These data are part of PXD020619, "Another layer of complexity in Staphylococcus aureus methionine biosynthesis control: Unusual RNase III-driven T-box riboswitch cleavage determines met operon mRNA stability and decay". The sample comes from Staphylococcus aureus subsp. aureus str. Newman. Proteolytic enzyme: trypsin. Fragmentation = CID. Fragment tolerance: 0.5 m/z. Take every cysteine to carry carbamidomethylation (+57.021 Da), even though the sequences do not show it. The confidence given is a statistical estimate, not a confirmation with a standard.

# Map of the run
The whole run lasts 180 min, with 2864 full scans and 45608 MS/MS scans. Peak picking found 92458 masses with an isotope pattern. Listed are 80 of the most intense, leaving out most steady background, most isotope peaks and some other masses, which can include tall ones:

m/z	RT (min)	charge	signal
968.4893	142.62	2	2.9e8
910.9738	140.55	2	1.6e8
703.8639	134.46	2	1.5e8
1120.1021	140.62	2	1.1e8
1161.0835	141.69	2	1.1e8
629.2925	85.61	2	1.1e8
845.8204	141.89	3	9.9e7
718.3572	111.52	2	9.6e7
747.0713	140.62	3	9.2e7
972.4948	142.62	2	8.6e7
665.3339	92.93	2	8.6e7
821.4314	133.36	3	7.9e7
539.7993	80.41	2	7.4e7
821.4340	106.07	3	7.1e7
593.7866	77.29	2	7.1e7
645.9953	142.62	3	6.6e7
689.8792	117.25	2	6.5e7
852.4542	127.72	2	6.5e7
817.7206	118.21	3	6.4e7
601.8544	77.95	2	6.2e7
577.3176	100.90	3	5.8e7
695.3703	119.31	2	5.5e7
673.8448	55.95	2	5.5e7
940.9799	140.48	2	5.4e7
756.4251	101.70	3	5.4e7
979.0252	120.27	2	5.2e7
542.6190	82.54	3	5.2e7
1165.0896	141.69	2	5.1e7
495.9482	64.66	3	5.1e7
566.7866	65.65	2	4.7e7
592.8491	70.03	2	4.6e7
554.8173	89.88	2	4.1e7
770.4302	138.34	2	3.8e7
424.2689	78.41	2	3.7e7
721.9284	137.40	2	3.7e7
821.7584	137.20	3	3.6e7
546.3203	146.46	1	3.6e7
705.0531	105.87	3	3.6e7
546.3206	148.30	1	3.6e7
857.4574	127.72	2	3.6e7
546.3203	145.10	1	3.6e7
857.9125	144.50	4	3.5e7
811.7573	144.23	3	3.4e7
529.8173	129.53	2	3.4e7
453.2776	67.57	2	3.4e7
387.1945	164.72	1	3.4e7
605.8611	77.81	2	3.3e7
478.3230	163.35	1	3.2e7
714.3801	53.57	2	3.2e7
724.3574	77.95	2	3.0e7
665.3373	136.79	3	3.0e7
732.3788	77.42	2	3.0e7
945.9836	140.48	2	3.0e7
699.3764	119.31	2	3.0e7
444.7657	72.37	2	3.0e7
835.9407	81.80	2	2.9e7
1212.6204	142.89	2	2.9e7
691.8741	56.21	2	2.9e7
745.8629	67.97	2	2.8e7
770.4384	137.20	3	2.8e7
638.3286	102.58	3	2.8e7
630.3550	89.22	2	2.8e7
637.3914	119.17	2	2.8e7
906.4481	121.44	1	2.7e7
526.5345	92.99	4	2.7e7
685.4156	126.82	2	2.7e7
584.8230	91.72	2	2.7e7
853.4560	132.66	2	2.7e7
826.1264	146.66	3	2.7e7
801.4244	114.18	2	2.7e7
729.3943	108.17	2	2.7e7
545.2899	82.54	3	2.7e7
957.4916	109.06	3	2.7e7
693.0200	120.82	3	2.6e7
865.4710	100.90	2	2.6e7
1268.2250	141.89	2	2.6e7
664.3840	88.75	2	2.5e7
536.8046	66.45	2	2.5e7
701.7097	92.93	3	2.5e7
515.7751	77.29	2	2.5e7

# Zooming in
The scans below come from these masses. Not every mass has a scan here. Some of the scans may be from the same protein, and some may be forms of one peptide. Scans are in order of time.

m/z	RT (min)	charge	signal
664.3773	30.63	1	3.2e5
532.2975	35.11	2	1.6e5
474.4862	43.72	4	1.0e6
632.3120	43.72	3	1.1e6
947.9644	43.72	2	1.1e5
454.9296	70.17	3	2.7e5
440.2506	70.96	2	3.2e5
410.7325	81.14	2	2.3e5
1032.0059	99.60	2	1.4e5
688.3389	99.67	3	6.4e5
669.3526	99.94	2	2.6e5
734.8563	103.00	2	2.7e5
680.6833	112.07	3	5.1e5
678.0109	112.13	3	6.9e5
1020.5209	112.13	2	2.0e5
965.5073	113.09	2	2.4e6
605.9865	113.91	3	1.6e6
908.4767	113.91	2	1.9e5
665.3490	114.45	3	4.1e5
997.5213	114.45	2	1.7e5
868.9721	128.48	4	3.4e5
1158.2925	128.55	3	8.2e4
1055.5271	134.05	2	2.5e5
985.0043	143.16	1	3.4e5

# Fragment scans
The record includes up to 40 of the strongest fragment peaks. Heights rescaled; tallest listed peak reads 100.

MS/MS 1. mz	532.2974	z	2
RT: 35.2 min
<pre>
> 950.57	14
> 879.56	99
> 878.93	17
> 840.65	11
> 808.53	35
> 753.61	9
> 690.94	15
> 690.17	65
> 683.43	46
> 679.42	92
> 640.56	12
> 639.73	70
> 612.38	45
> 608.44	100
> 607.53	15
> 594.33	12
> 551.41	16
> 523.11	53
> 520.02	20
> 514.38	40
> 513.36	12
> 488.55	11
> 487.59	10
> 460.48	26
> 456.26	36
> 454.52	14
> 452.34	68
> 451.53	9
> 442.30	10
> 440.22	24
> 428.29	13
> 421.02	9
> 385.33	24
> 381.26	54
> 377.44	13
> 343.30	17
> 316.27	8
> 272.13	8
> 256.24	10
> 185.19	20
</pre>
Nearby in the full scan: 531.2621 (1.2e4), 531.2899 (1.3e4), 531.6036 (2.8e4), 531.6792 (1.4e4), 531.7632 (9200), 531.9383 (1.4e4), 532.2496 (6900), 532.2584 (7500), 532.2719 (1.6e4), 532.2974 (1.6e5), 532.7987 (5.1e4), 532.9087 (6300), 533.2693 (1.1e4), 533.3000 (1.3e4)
Match: LAAEAGVAPEK[Label:13C(6)15N(2)] [near certain]
From: Ribonuclease J 2 (rnj2, Q99UJ7)
Ion assignments: 381.26 is y3 | 452.34 is y4 | 551.41 is y5 | 608.44 is y6 | 679.42 is y7 | 808.53 is y8 | 879.56 is y9 | 440.22 is y9++ | 950.57 is y10 | 185.19 is b2 | 256.24 is b3 | 385.33 is b4 | 456.26 is b5 | 513.36 is b6 | 612.38 is b7 | 683.43 is b8 | 594.33 is b7-H2O | 428.29 is a5 | 523.11 is precursor-H2O++

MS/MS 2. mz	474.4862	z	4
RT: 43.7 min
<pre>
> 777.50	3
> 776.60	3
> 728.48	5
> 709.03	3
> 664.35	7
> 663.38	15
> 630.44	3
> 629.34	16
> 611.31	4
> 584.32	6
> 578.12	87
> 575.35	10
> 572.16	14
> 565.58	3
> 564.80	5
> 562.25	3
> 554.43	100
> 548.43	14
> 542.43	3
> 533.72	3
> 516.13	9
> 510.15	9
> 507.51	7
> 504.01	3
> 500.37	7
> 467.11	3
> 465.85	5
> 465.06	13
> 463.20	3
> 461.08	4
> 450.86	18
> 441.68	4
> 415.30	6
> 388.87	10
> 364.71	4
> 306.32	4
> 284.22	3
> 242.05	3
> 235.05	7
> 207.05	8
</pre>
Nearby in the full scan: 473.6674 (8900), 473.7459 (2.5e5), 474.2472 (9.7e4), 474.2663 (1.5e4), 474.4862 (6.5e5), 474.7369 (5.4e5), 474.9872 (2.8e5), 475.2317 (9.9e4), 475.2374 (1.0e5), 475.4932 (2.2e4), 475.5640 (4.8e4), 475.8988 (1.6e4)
Match: YADECKDIATVEQKPK [near certain]
From: Translation initiation factor IF-3 (infC, A6QHL4)
Ion assignments: 500.37 is y4 | 629.34 is y5 | 728.48 is y6 | 450.86 is y8++ | 507.51 is y9++ | 564.80 is y10++ | 709.03 is y12++ | 516.13 is y13+++ | 554.43 is y14+++ | 578.12 is y15+++ | 235.05 is b2 | 533.72 is b9++ | 584.32 is b10++ | 510.15 is y13-H2O+++ | 461.08 is b4-H2O | 575.35 is b10-H2O++ | 207.05 is a2 | 630.44 is y5 iso1

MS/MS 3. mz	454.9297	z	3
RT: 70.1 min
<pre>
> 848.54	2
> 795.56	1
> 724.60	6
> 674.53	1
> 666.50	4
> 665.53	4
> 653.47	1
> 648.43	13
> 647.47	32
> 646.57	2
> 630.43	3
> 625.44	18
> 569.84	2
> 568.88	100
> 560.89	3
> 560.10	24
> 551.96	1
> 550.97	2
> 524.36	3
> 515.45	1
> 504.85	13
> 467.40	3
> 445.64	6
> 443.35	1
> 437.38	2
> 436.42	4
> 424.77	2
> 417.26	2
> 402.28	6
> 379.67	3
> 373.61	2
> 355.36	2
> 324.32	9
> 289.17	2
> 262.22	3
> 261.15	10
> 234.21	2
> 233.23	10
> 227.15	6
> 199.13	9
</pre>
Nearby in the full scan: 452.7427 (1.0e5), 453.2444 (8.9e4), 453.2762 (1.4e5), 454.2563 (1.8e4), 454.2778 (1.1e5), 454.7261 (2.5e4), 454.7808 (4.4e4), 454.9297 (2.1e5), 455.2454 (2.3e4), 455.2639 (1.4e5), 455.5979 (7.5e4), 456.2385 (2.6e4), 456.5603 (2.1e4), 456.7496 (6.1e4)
Match: IIQSYKDIINR [near certain]
From: Capsular polysaccharide synthesis enzyme CapG (capG, A0A0H3K5M7)
Ion assignments: 402.28 is y3 | 630.43 is y5 | 504.85 is y8++ | 568.88 is y9++ | 625.44 is y10++ | 227.15 is b2 | 560.10 is y9-H2O++ | 199.13 is a2

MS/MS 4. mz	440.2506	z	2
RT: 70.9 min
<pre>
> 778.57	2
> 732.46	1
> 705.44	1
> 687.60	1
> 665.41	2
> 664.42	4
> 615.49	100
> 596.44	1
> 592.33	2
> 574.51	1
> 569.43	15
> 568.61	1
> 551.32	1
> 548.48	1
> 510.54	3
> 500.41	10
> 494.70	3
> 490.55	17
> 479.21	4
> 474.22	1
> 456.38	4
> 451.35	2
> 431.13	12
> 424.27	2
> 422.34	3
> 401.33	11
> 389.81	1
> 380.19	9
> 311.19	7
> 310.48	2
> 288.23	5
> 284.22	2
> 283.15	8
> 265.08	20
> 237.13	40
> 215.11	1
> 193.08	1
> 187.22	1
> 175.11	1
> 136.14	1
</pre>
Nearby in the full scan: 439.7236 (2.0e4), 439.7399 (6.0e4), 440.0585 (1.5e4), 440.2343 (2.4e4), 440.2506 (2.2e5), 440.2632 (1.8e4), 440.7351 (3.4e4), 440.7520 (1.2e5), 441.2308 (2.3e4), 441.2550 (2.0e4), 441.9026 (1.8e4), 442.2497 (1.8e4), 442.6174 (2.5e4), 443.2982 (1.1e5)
Match: TYDVLLR [near certain]
From: Capsular polysaccharide synthesis enzyme CapG (capG, A0A0H3K5M7)
Ion assignments: 175.11 is y1 | 288.23 is y2 | 401.33 is y3 | 500.41 is y4 | 615.49 is y5 | 778.57 is y6 | 265.08 is b2 | 380.19 is b3 | 479.21 is b4 | 592.33 is b5 | 705.44 is b6 | 237.13 is a2 | 451.35 is a4 | 431.13 is precursor-H2O++

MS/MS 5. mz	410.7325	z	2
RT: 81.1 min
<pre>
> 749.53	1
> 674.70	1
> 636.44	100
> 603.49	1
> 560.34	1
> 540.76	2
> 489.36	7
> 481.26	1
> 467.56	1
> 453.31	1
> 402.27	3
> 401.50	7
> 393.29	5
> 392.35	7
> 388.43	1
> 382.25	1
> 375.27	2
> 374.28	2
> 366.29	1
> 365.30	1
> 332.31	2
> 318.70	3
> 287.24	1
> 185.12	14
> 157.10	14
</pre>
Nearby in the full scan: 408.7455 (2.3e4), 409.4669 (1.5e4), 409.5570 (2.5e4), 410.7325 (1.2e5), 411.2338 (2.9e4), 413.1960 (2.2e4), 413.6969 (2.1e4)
Match: ALFDLNK [near certain]
From: Uncharacterized protein SAV1409 (SAV1409, Q99U78)
Ion assignments: 374.28 is y3 | 489.36 is y4 | 636.44 is y5 | 318.70 is y5++ | 185.12 is b2 | 157.10 is a2

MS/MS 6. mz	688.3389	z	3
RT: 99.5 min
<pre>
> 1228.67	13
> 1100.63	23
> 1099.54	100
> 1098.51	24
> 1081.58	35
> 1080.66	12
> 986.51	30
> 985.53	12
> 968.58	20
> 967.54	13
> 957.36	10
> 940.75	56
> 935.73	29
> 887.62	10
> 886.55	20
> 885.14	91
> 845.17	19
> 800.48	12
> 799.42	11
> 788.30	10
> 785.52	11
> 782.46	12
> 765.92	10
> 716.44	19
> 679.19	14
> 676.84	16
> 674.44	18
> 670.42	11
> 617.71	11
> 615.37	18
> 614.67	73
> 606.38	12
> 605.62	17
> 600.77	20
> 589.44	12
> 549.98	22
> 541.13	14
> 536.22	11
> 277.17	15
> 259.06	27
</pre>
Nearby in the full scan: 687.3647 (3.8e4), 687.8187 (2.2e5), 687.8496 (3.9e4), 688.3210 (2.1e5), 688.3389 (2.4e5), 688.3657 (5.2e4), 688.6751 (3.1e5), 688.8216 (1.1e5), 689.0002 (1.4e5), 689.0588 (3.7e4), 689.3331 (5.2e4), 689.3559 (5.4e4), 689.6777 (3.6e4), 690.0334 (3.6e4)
Match: AEERNDDLYAGIDLINNK [very likely]
From: Ribosome hibernation promotion factor (hpf, Q99VM3)
Ion assignments: 716.44 is y6 | 886.55 is y8 | 589.44 is b10++ | 674.44 is b12++ | 788.30 is b14++ | 845.17 is b15++ | 617.71 is y11++ or b11++ | 887.62 is y8 iso1

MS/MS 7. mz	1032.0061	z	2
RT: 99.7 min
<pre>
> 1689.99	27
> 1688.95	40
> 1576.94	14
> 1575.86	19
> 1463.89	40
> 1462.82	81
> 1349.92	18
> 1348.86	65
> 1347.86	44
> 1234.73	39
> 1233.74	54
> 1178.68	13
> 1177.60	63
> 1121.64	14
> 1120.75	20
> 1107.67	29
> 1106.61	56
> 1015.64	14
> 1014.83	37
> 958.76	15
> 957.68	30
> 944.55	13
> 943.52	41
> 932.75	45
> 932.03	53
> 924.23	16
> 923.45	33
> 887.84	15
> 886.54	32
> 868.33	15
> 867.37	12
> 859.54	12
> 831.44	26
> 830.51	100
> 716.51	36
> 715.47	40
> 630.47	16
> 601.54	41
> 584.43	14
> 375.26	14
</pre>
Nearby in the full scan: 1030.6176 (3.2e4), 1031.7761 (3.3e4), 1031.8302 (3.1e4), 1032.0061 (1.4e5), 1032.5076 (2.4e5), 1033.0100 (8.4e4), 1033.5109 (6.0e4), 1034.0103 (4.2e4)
Match: AEERNDDLYAGIDLINNK [near certain]
From: Ribosome hibernation promotion factor (hpf, Q99VM3)
Ion assignments: 375.26 is y3 | 601.54 is y5 | 886.54 is y8 | 957.68 is y9 | 1120.75 is y10 | 1233.74 is y11 | 1348.86 is y12 | 1463.89 is y13 | 932.03 is y16++ | 715.47 is b6 | 830.51 is b7 | 943.52 is b8 | 1106.61 is b9 | 1177.60 is b10 | 1347.86 is b12 | 1462.82 is b13 | 1575.86 is b14 | 1688.95 is b15 | 584.43 is y5-NH3 | 831.44 is b7 iso1 | 944.55 is b8 iso1 | 958.76 is y9 iso1 | 1107.67 is b9 iso1 | 1121.64 is y10 iso1 | 1178.68 is b10 iso1 | 1349.92 is y12 iso1 | 1576.94 is b14 iso1 | 1689.99 is b15 iso1

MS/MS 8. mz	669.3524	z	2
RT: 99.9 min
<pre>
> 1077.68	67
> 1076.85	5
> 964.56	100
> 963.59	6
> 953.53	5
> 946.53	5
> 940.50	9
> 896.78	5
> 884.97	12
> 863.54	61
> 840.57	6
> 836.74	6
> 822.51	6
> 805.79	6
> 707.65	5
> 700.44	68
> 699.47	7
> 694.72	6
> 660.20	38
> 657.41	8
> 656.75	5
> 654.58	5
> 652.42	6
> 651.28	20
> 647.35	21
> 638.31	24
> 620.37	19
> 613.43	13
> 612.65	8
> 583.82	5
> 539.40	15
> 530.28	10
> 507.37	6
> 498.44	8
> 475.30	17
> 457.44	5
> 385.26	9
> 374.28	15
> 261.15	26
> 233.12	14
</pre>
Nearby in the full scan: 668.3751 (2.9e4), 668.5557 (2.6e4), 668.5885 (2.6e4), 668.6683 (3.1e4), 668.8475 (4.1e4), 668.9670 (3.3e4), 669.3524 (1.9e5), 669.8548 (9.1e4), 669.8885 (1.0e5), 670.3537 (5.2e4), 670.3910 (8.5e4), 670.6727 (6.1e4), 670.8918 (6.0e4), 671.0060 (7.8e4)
Match: LFITYSDIEAR[Label:13C(6)15N(4)] [near certain]
From: Adapter protein MecA (mecA, A6QFK8)
Ion assignments: 385.26 is y3 | 498.44 is y4 | 613.43 is y5 | 700.44 is y6 | 863.54 is y7 | 964.56 is y8 | 1077.68 is y9 | 539.40 is y9++ | 261.15 is b2 | 374.28 is b3 | 475.30 is b4 | 638.31 is b5 | 840.57 is b7 | 953.53 is b8 | 946.53 is y8-H2O | 457.44 is b4-H2O | 620.37 is b5-H2O | 822.51 is b7-H2O | 233.12 is a2 | 660.20 is precursor-H2O++

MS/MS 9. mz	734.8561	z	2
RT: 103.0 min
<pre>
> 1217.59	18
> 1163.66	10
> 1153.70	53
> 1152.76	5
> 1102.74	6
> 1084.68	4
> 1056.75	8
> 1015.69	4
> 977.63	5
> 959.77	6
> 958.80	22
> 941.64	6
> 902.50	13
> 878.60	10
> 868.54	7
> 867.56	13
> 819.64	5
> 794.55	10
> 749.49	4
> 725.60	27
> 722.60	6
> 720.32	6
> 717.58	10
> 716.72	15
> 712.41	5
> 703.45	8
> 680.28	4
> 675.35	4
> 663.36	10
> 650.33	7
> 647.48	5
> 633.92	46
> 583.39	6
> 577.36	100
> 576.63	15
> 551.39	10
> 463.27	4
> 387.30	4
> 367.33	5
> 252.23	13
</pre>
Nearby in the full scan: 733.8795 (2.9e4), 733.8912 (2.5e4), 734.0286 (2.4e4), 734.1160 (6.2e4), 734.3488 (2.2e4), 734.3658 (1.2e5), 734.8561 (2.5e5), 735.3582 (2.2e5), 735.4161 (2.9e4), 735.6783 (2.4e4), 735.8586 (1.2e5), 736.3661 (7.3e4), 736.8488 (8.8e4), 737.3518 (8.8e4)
Match: SDLPDFNEIADPK[Label:13C(6)15N(2)] [near certain]
From: 16S rRNA (cytosine(967)-C(5))-methyltransferase (NWMN_1127, A0A0H3KCD6)
Ion assignments: 252.23 is y2 | 367.33 is y3 | 551.39 is y5 | 794.55 is y7 | 941.64 is y8 | 1056.75 is y9 | 1153.70 is y10 | 577.36 is y10++ | 633.92 is y11++ | 675.35 is b6 | 1102.74 is b10 | 1217.59 is b11 | 663.36 is y6-NH3 | 1084.68 is b10-H2O | 647.48 is a6

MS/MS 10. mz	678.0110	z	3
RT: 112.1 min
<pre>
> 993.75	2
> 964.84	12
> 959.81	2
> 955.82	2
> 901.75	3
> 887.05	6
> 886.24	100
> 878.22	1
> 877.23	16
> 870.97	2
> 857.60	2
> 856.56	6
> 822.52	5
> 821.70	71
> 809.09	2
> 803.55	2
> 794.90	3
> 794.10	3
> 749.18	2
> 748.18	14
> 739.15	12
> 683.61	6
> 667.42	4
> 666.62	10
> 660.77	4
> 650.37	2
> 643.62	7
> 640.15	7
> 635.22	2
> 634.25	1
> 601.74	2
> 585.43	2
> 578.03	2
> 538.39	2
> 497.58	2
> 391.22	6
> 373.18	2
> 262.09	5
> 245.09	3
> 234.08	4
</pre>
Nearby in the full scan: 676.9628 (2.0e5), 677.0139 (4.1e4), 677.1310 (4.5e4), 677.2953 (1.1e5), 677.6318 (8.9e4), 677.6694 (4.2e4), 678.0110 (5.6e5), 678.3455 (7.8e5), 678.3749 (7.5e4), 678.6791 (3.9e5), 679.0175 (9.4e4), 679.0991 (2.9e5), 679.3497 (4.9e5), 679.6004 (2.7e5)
Match: NFEFEPFQHPITGELVK [near certain]
From: 16S rRNA (cytosine(967)-C(5))-methyltransferase (NWMN_1127, A0A0H3KCD6)
Ion assignments: 856.56 is y8 | 993.75 is y9 | 635.22 is y11++ | 683.61 is y12++ | 748.18 is y13++ | 821.70 is y14++ | 886.24 is y15++ | 262.09 is b2 | 391.22 is b3 | 538.39 is b4 | 739.15 is y13-H2O++ | 877.23 is y15-H2O++ | 373.18 is b3-H2O | 234.08 is a2 | 857.60 is y8 iso1

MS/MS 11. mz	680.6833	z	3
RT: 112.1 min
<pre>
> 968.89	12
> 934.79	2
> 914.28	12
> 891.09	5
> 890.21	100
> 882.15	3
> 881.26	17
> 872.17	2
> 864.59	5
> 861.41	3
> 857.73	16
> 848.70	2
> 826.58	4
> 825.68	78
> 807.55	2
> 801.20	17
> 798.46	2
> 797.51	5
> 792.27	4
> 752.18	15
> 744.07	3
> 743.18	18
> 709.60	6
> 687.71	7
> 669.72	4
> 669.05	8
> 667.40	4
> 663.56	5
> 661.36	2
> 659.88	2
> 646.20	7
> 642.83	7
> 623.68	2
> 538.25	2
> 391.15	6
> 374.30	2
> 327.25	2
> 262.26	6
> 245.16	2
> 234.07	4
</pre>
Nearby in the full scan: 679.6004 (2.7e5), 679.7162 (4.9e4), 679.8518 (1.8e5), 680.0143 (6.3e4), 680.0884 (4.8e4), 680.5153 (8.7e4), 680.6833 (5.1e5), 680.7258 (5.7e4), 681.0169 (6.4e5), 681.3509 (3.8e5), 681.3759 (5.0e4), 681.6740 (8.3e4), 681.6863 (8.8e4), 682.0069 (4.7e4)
Against scan 10, this peptide measures about 8.02 Da heavier. Recurring here: scan 10's b2, b3 and b4. Shifted by that mass, divided by the ion's charge: scan 10's y8 to 864.59, y12++ to 687.71, y13++ to 752.18, y14++ to 825.68, y15++ to 890.21.
Match: NFEFEPFQHPITGELVK[Label:13C(6)15N(2)] [very likely]
From: 16S rRNA (cytosine(967)-C(5))-methyltransferase (NWMN_1127, A0A0H3KCD6)
Ion assignments: 864.59 is y8 | 687.71 is y12++ | 752.18 is y13++ | 825.68 is y14++ | 890.21 is y15++ | 262.26 is b2 | 391.15 is b3 | 538.25 is b4 | 667.40 is b5 | 743.18 is y13-H2O++ | 881.26 is y15-H2O++ | 245.16 is b2-NH3 | 374.30 is b3-NH3

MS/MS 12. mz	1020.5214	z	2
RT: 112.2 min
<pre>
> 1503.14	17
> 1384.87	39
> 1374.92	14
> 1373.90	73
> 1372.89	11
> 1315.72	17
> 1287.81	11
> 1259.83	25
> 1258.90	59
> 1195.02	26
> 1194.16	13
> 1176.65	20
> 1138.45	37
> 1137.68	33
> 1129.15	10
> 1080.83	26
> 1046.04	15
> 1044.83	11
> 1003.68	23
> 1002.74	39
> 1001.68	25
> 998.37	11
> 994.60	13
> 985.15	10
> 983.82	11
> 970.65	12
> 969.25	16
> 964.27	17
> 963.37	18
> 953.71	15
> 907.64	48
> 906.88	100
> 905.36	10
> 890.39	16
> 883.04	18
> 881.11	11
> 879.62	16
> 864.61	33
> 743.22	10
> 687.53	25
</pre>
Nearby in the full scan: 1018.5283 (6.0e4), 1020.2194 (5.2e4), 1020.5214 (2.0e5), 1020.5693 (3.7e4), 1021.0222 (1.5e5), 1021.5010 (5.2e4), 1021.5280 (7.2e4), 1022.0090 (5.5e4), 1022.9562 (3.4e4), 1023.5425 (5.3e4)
Compared with scan 10, the neutral mass is about 8.02 Da heavier. Moved by the same mass, divided by the ion's charge: that scan's y8 to 864.61, y9 to 1001.68, y12++ to 687.53.
Match: NFEFEPFQHPITGELVK[Label:13C(6)15N(2)] [likely]
From: 16S rRNA (cytosine(967)-C(5))-methyltransferase (NWMN_1127, A0A0H3KCD6), if the peptide is right
Ion assignments: 864.61 is y8 | 1001.68 is y9 | 1373.90 is y12 | 687.53 is y12++ | 1176.65 is b9 | 1374.92 is y12 iso1

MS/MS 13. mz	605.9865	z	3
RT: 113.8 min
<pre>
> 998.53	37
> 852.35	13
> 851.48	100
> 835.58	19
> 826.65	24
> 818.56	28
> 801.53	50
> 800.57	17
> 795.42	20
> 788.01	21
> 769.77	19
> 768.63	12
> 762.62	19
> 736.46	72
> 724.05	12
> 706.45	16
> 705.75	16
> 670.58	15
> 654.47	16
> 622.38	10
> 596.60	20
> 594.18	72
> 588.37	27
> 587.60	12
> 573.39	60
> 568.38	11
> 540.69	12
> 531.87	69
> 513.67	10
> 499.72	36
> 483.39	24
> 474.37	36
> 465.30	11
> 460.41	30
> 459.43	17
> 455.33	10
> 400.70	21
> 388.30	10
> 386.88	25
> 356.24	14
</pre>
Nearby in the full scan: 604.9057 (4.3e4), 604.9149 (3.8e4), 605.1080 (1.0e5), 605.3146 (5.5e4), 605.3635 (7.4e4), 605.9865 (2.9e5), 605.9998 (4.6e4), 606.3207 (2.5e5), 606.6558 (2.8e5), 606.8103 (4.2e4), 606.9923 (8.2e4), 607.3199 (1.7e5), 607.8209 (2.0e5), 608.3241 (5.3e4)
Match: QLKPFGFFDYNALQK [near certain]
From: Capsular polysaccharide synthesis enzyme CapG (capG, A0A0H3K5M7)
Ion assignments: 388.30 is y3 | 459.43 is y4 | 573.39 is y5 | 736.46 is y6 | 851.48 is y7 | 998.53 is y8 | 499.72 is y8++ | 724.05 is y12++ | 788.01 is y13++ | 818.56 is b7 | 483.39 is b8++ | 540.69 is b9++ | 622.38 is b10++ | 474.37 is b8-H2O++ | 531.87 is b9-H2O++ | 670.58 is b11-H2O++ | 762.62 is b13-H2O++ | 826.65 is b14-H2O++ | 835.58 is b14++ or y14-H2O++ | 852.35 is y7 iso1

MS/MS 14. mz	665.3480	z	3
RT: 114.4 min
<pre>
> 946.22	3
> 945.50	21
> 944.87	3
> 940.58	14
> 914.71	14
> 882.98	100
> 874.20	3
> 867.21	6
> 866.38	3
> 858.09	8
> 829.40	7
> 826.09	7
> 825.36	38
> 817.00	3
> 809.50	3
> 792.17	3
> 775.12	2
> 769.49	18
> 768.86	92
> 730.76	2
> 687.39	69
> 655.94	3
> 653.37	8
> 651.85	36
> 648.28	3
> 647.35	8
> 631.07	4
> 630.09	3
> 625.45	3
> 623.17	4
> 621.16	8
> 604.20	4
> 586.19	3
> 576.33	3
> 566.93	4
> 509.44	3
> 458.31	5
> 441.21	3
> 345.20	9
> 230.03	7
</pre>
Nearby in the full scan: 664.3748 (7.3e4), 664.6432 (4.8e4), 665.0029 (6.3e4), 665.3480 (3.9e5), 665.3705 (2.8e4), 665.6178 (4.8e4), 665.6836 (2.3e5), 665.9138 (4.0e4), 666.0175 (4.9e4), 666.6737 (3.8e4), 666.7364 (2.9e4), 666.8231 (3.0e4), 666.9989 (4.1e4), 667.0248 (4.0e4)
Match: NDDLYAGIDLINNK[Label:13C(6)15N(2)]LER[Label:13C(6)15N(4)] [near certain]
From: Ribosome hibernation promotion factor (hpf, Q99VM3)
Ion assignments: 509.44 is y8++ | 566.93 is y9++ | 651.85 is y11++ | 687.39 is y12++ | 768.86 is y13++ | 825.36 is y14++ | 882.98 is y15++ | 940.58 is y16++ | 230.03 is b2 | 345.20 is b3 | 458.31 is b4 | 621.16 is b5 | 441.21 is b4-NH3 | 604.20 is b5-NH3

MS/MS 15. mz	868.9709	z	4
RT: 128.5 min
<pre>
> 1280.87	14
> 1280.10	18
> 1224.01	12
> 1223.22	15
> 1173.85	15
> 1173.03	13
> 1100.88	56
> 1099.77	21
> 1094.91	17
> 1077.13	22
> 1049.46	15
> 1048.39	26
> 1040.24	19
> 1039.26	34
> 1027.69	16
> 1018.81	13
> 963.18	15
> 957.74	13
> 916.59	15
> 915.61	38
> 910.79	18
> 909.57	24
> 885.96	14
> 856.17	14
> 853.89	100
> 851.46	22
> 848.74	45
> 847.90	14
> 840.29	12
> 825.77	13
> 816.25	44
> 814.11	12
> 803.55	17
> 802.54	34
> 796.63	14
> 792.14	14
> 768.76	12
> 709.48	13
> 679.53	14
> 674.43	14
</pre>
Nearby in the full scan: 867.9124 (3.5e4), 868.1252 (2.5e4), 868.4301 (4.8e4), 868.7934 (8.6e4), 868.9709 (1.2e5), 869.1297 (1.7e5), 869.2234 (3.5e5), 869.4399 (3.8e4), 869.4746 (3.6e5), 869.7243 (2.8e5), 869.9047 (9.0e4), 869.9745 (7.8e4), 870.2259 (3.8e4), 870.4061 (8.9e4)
Match: TSTERPEVLDKGTVIVGGITYNNLIQSVELAR [very likely]
From: Capsular polysaccharide synthesis enzyme CapG (capG, A0A0H3K5M7)
Ion assignments: 674.43 is y6 | 802.54 is y7 | 915.61 is y8 | 1173.03 is y22++ | 814.11 is b15++ | 1027.69 is b20++ | 1223.22 is b23++ | 816.25 is b23+++ | 1280.10 is b24++ | 853.89 is b24+++ | 1039.26 is b29+++ | 803.55 is y7 iso1 | 916.59 is y8 iso1

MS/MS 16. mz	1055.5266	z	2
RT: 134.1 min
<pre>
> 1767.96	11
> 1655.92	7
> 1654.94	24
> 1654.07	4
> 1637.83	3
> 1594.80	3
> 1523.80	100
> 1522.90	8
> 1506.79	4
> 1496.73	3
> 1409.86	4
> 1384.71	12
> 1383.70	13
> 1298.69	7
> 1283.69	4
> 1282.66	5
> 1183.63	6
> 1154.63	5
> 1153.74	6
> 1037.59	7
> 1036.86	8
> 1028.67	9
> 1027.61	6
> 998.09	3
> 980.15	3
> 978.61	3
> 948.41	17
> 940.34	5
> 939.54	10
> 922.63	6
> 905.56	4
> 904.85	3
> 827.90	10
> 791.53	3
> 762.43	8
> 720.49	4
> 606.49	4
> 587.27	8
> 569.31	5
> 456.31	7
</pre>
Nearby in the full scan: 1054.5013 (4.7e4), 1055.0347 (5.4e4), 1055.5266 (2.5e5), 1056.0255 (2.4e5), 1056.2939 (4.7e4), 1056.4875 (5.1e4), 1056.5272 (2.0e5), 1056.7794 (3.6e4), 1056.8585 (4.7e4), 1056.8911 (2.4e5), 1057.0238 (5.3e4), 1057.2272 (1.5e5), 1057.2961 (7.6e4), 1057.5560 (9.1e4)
Match: TLQIMPQDFNSDGFFITK[Label:13C(6)15N(2)] [near certain]
From: 16S rRNA (cytosine(967)-C(5))-methyltransferase (NWMN_1127, A0A0H3KCD6)
Ion assignments: 720.49 is y6 | 922.63 is y8 | 1183.63 is y10 | 1298.69 is y11 | 1523.80 is y13 | 762.43 is y13++ | 1654.94 is y14 | 827.90 is y14++ | 1767.96 is y15 | 948.41 is y16++ | 456.31 is b4 | 587.27 is b5 | 1594.80 is b14 | 905.56 is y8-NH3 | 1506.79 is y13-NH3 | 1637.83 is y14-NH3 | 939.54 is y16-H2O++ | 569.31 is b5-H2O | 1655.92 is y14 iso1

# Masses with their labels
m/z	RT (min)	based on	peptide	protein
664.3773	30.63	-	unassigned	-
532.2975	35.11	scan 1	LAAEAGVAPEK[Label:13C(6)15N(2)]	rnj2
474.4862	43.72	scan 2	YADECKDIATVEQKPK	infC
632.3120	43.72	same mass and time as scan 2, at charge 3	YADECKDIATVEQKPK	infC
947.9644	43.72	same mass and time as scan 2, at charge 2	YADECKDIATVEQKPK	infC
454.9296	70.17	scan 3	IIQSYKDIINR	capG
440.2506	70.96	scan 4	TYDVLLR	capG
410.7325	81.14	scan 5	ALFDLNK	SAV1409
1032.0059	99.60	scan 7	AEERNDDLYAGIDLINNK	hpf
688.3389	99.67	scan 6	AEERNDDLYAGIDLINNK	hpf
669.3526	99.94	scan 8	LFITYSDIEAR[Label:13C(6)15N(4)]	mecA
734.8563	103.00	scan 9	SDLPDFNEIADPK[Label:13C(6)15N(2)]	16S rRNA (cytosine(967)-C(5))-methyltransferase (A0A0H3KCD6)
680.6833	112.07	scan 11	NFEFEPFQHPITGELVK[Label:13C(6)15N(2)]	16S rRNA (cytosine(967)-C(5))-methyltransferase (A0A0H3KCD6)
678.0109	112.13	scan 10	NFEFEPFQHPITGELVK	16S rRNA (cytosine(967)-C(5))-methyltransferase (A0A0H3KCD6)
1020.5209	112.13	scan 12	NFEFEPFQHPITGELVK[Label:13C(6)15N(2)] (uncertain)	16S rRNA (cytosine(967)-C(5))-methyltransferase (A0A0H3KCD6), if the peptide is right
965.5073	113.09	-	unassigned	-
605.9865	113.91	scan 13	QLKPFGFFDYNALQK	capG
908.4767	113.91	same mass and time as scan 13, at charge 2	QLKPFGFFDYNALQK	capG
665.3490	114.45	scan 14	NDDLYAGIDLINNK[Label:13C(6)15N(2)]LER[Label:13C(6)15N(4)]	hpf
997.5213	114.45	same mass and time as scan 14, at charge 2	NDDLYAGIDLINNK[Label:13C(6)15N(2)]LER[Label:13C(6)15N(4)]	hpf
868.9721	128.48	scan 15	TSTERPEVLDKGTVIVGGITYNNLIQSVELAR	capG
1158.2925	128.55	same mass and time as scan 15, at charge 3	TSTERPEVLDKGTVIVGGITYNNLIQSVELAR	capG
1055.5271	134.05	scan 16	TLQIMPQDFNSDGFFITK[Label:13C(6)15N(2)]	16S rRNA (cytosine(967)-C(5))-methyltransferase (A0A0H3KCD6)
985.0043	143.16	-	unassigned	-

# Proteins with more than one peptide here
- Scans 3, 4, 13 and 15: 4 peptides of Capsular polysaccharide synthesis enzyme CapG (capG, A0A0H3K5M7). These scans cover residues 80-86, 259-273, 301-332 and 359-369 of its 374 residues.
- Scans 6, 7 and 14: 2 peptides of Ribosome hibernation promotion factor (hpf, Q99VM3). These scans cover residues 67-87 of its 190 residues.
- Scans 9, 10, 11 and 16: 3 peptides of 16S rRNA (cytosine(967)-C(5))-methyltransferase (NWMN_1127, A0A0H3KCD6). These scans cover residues 126-138 and 395-429 of its 435 residues. Scan 12 may belong here too.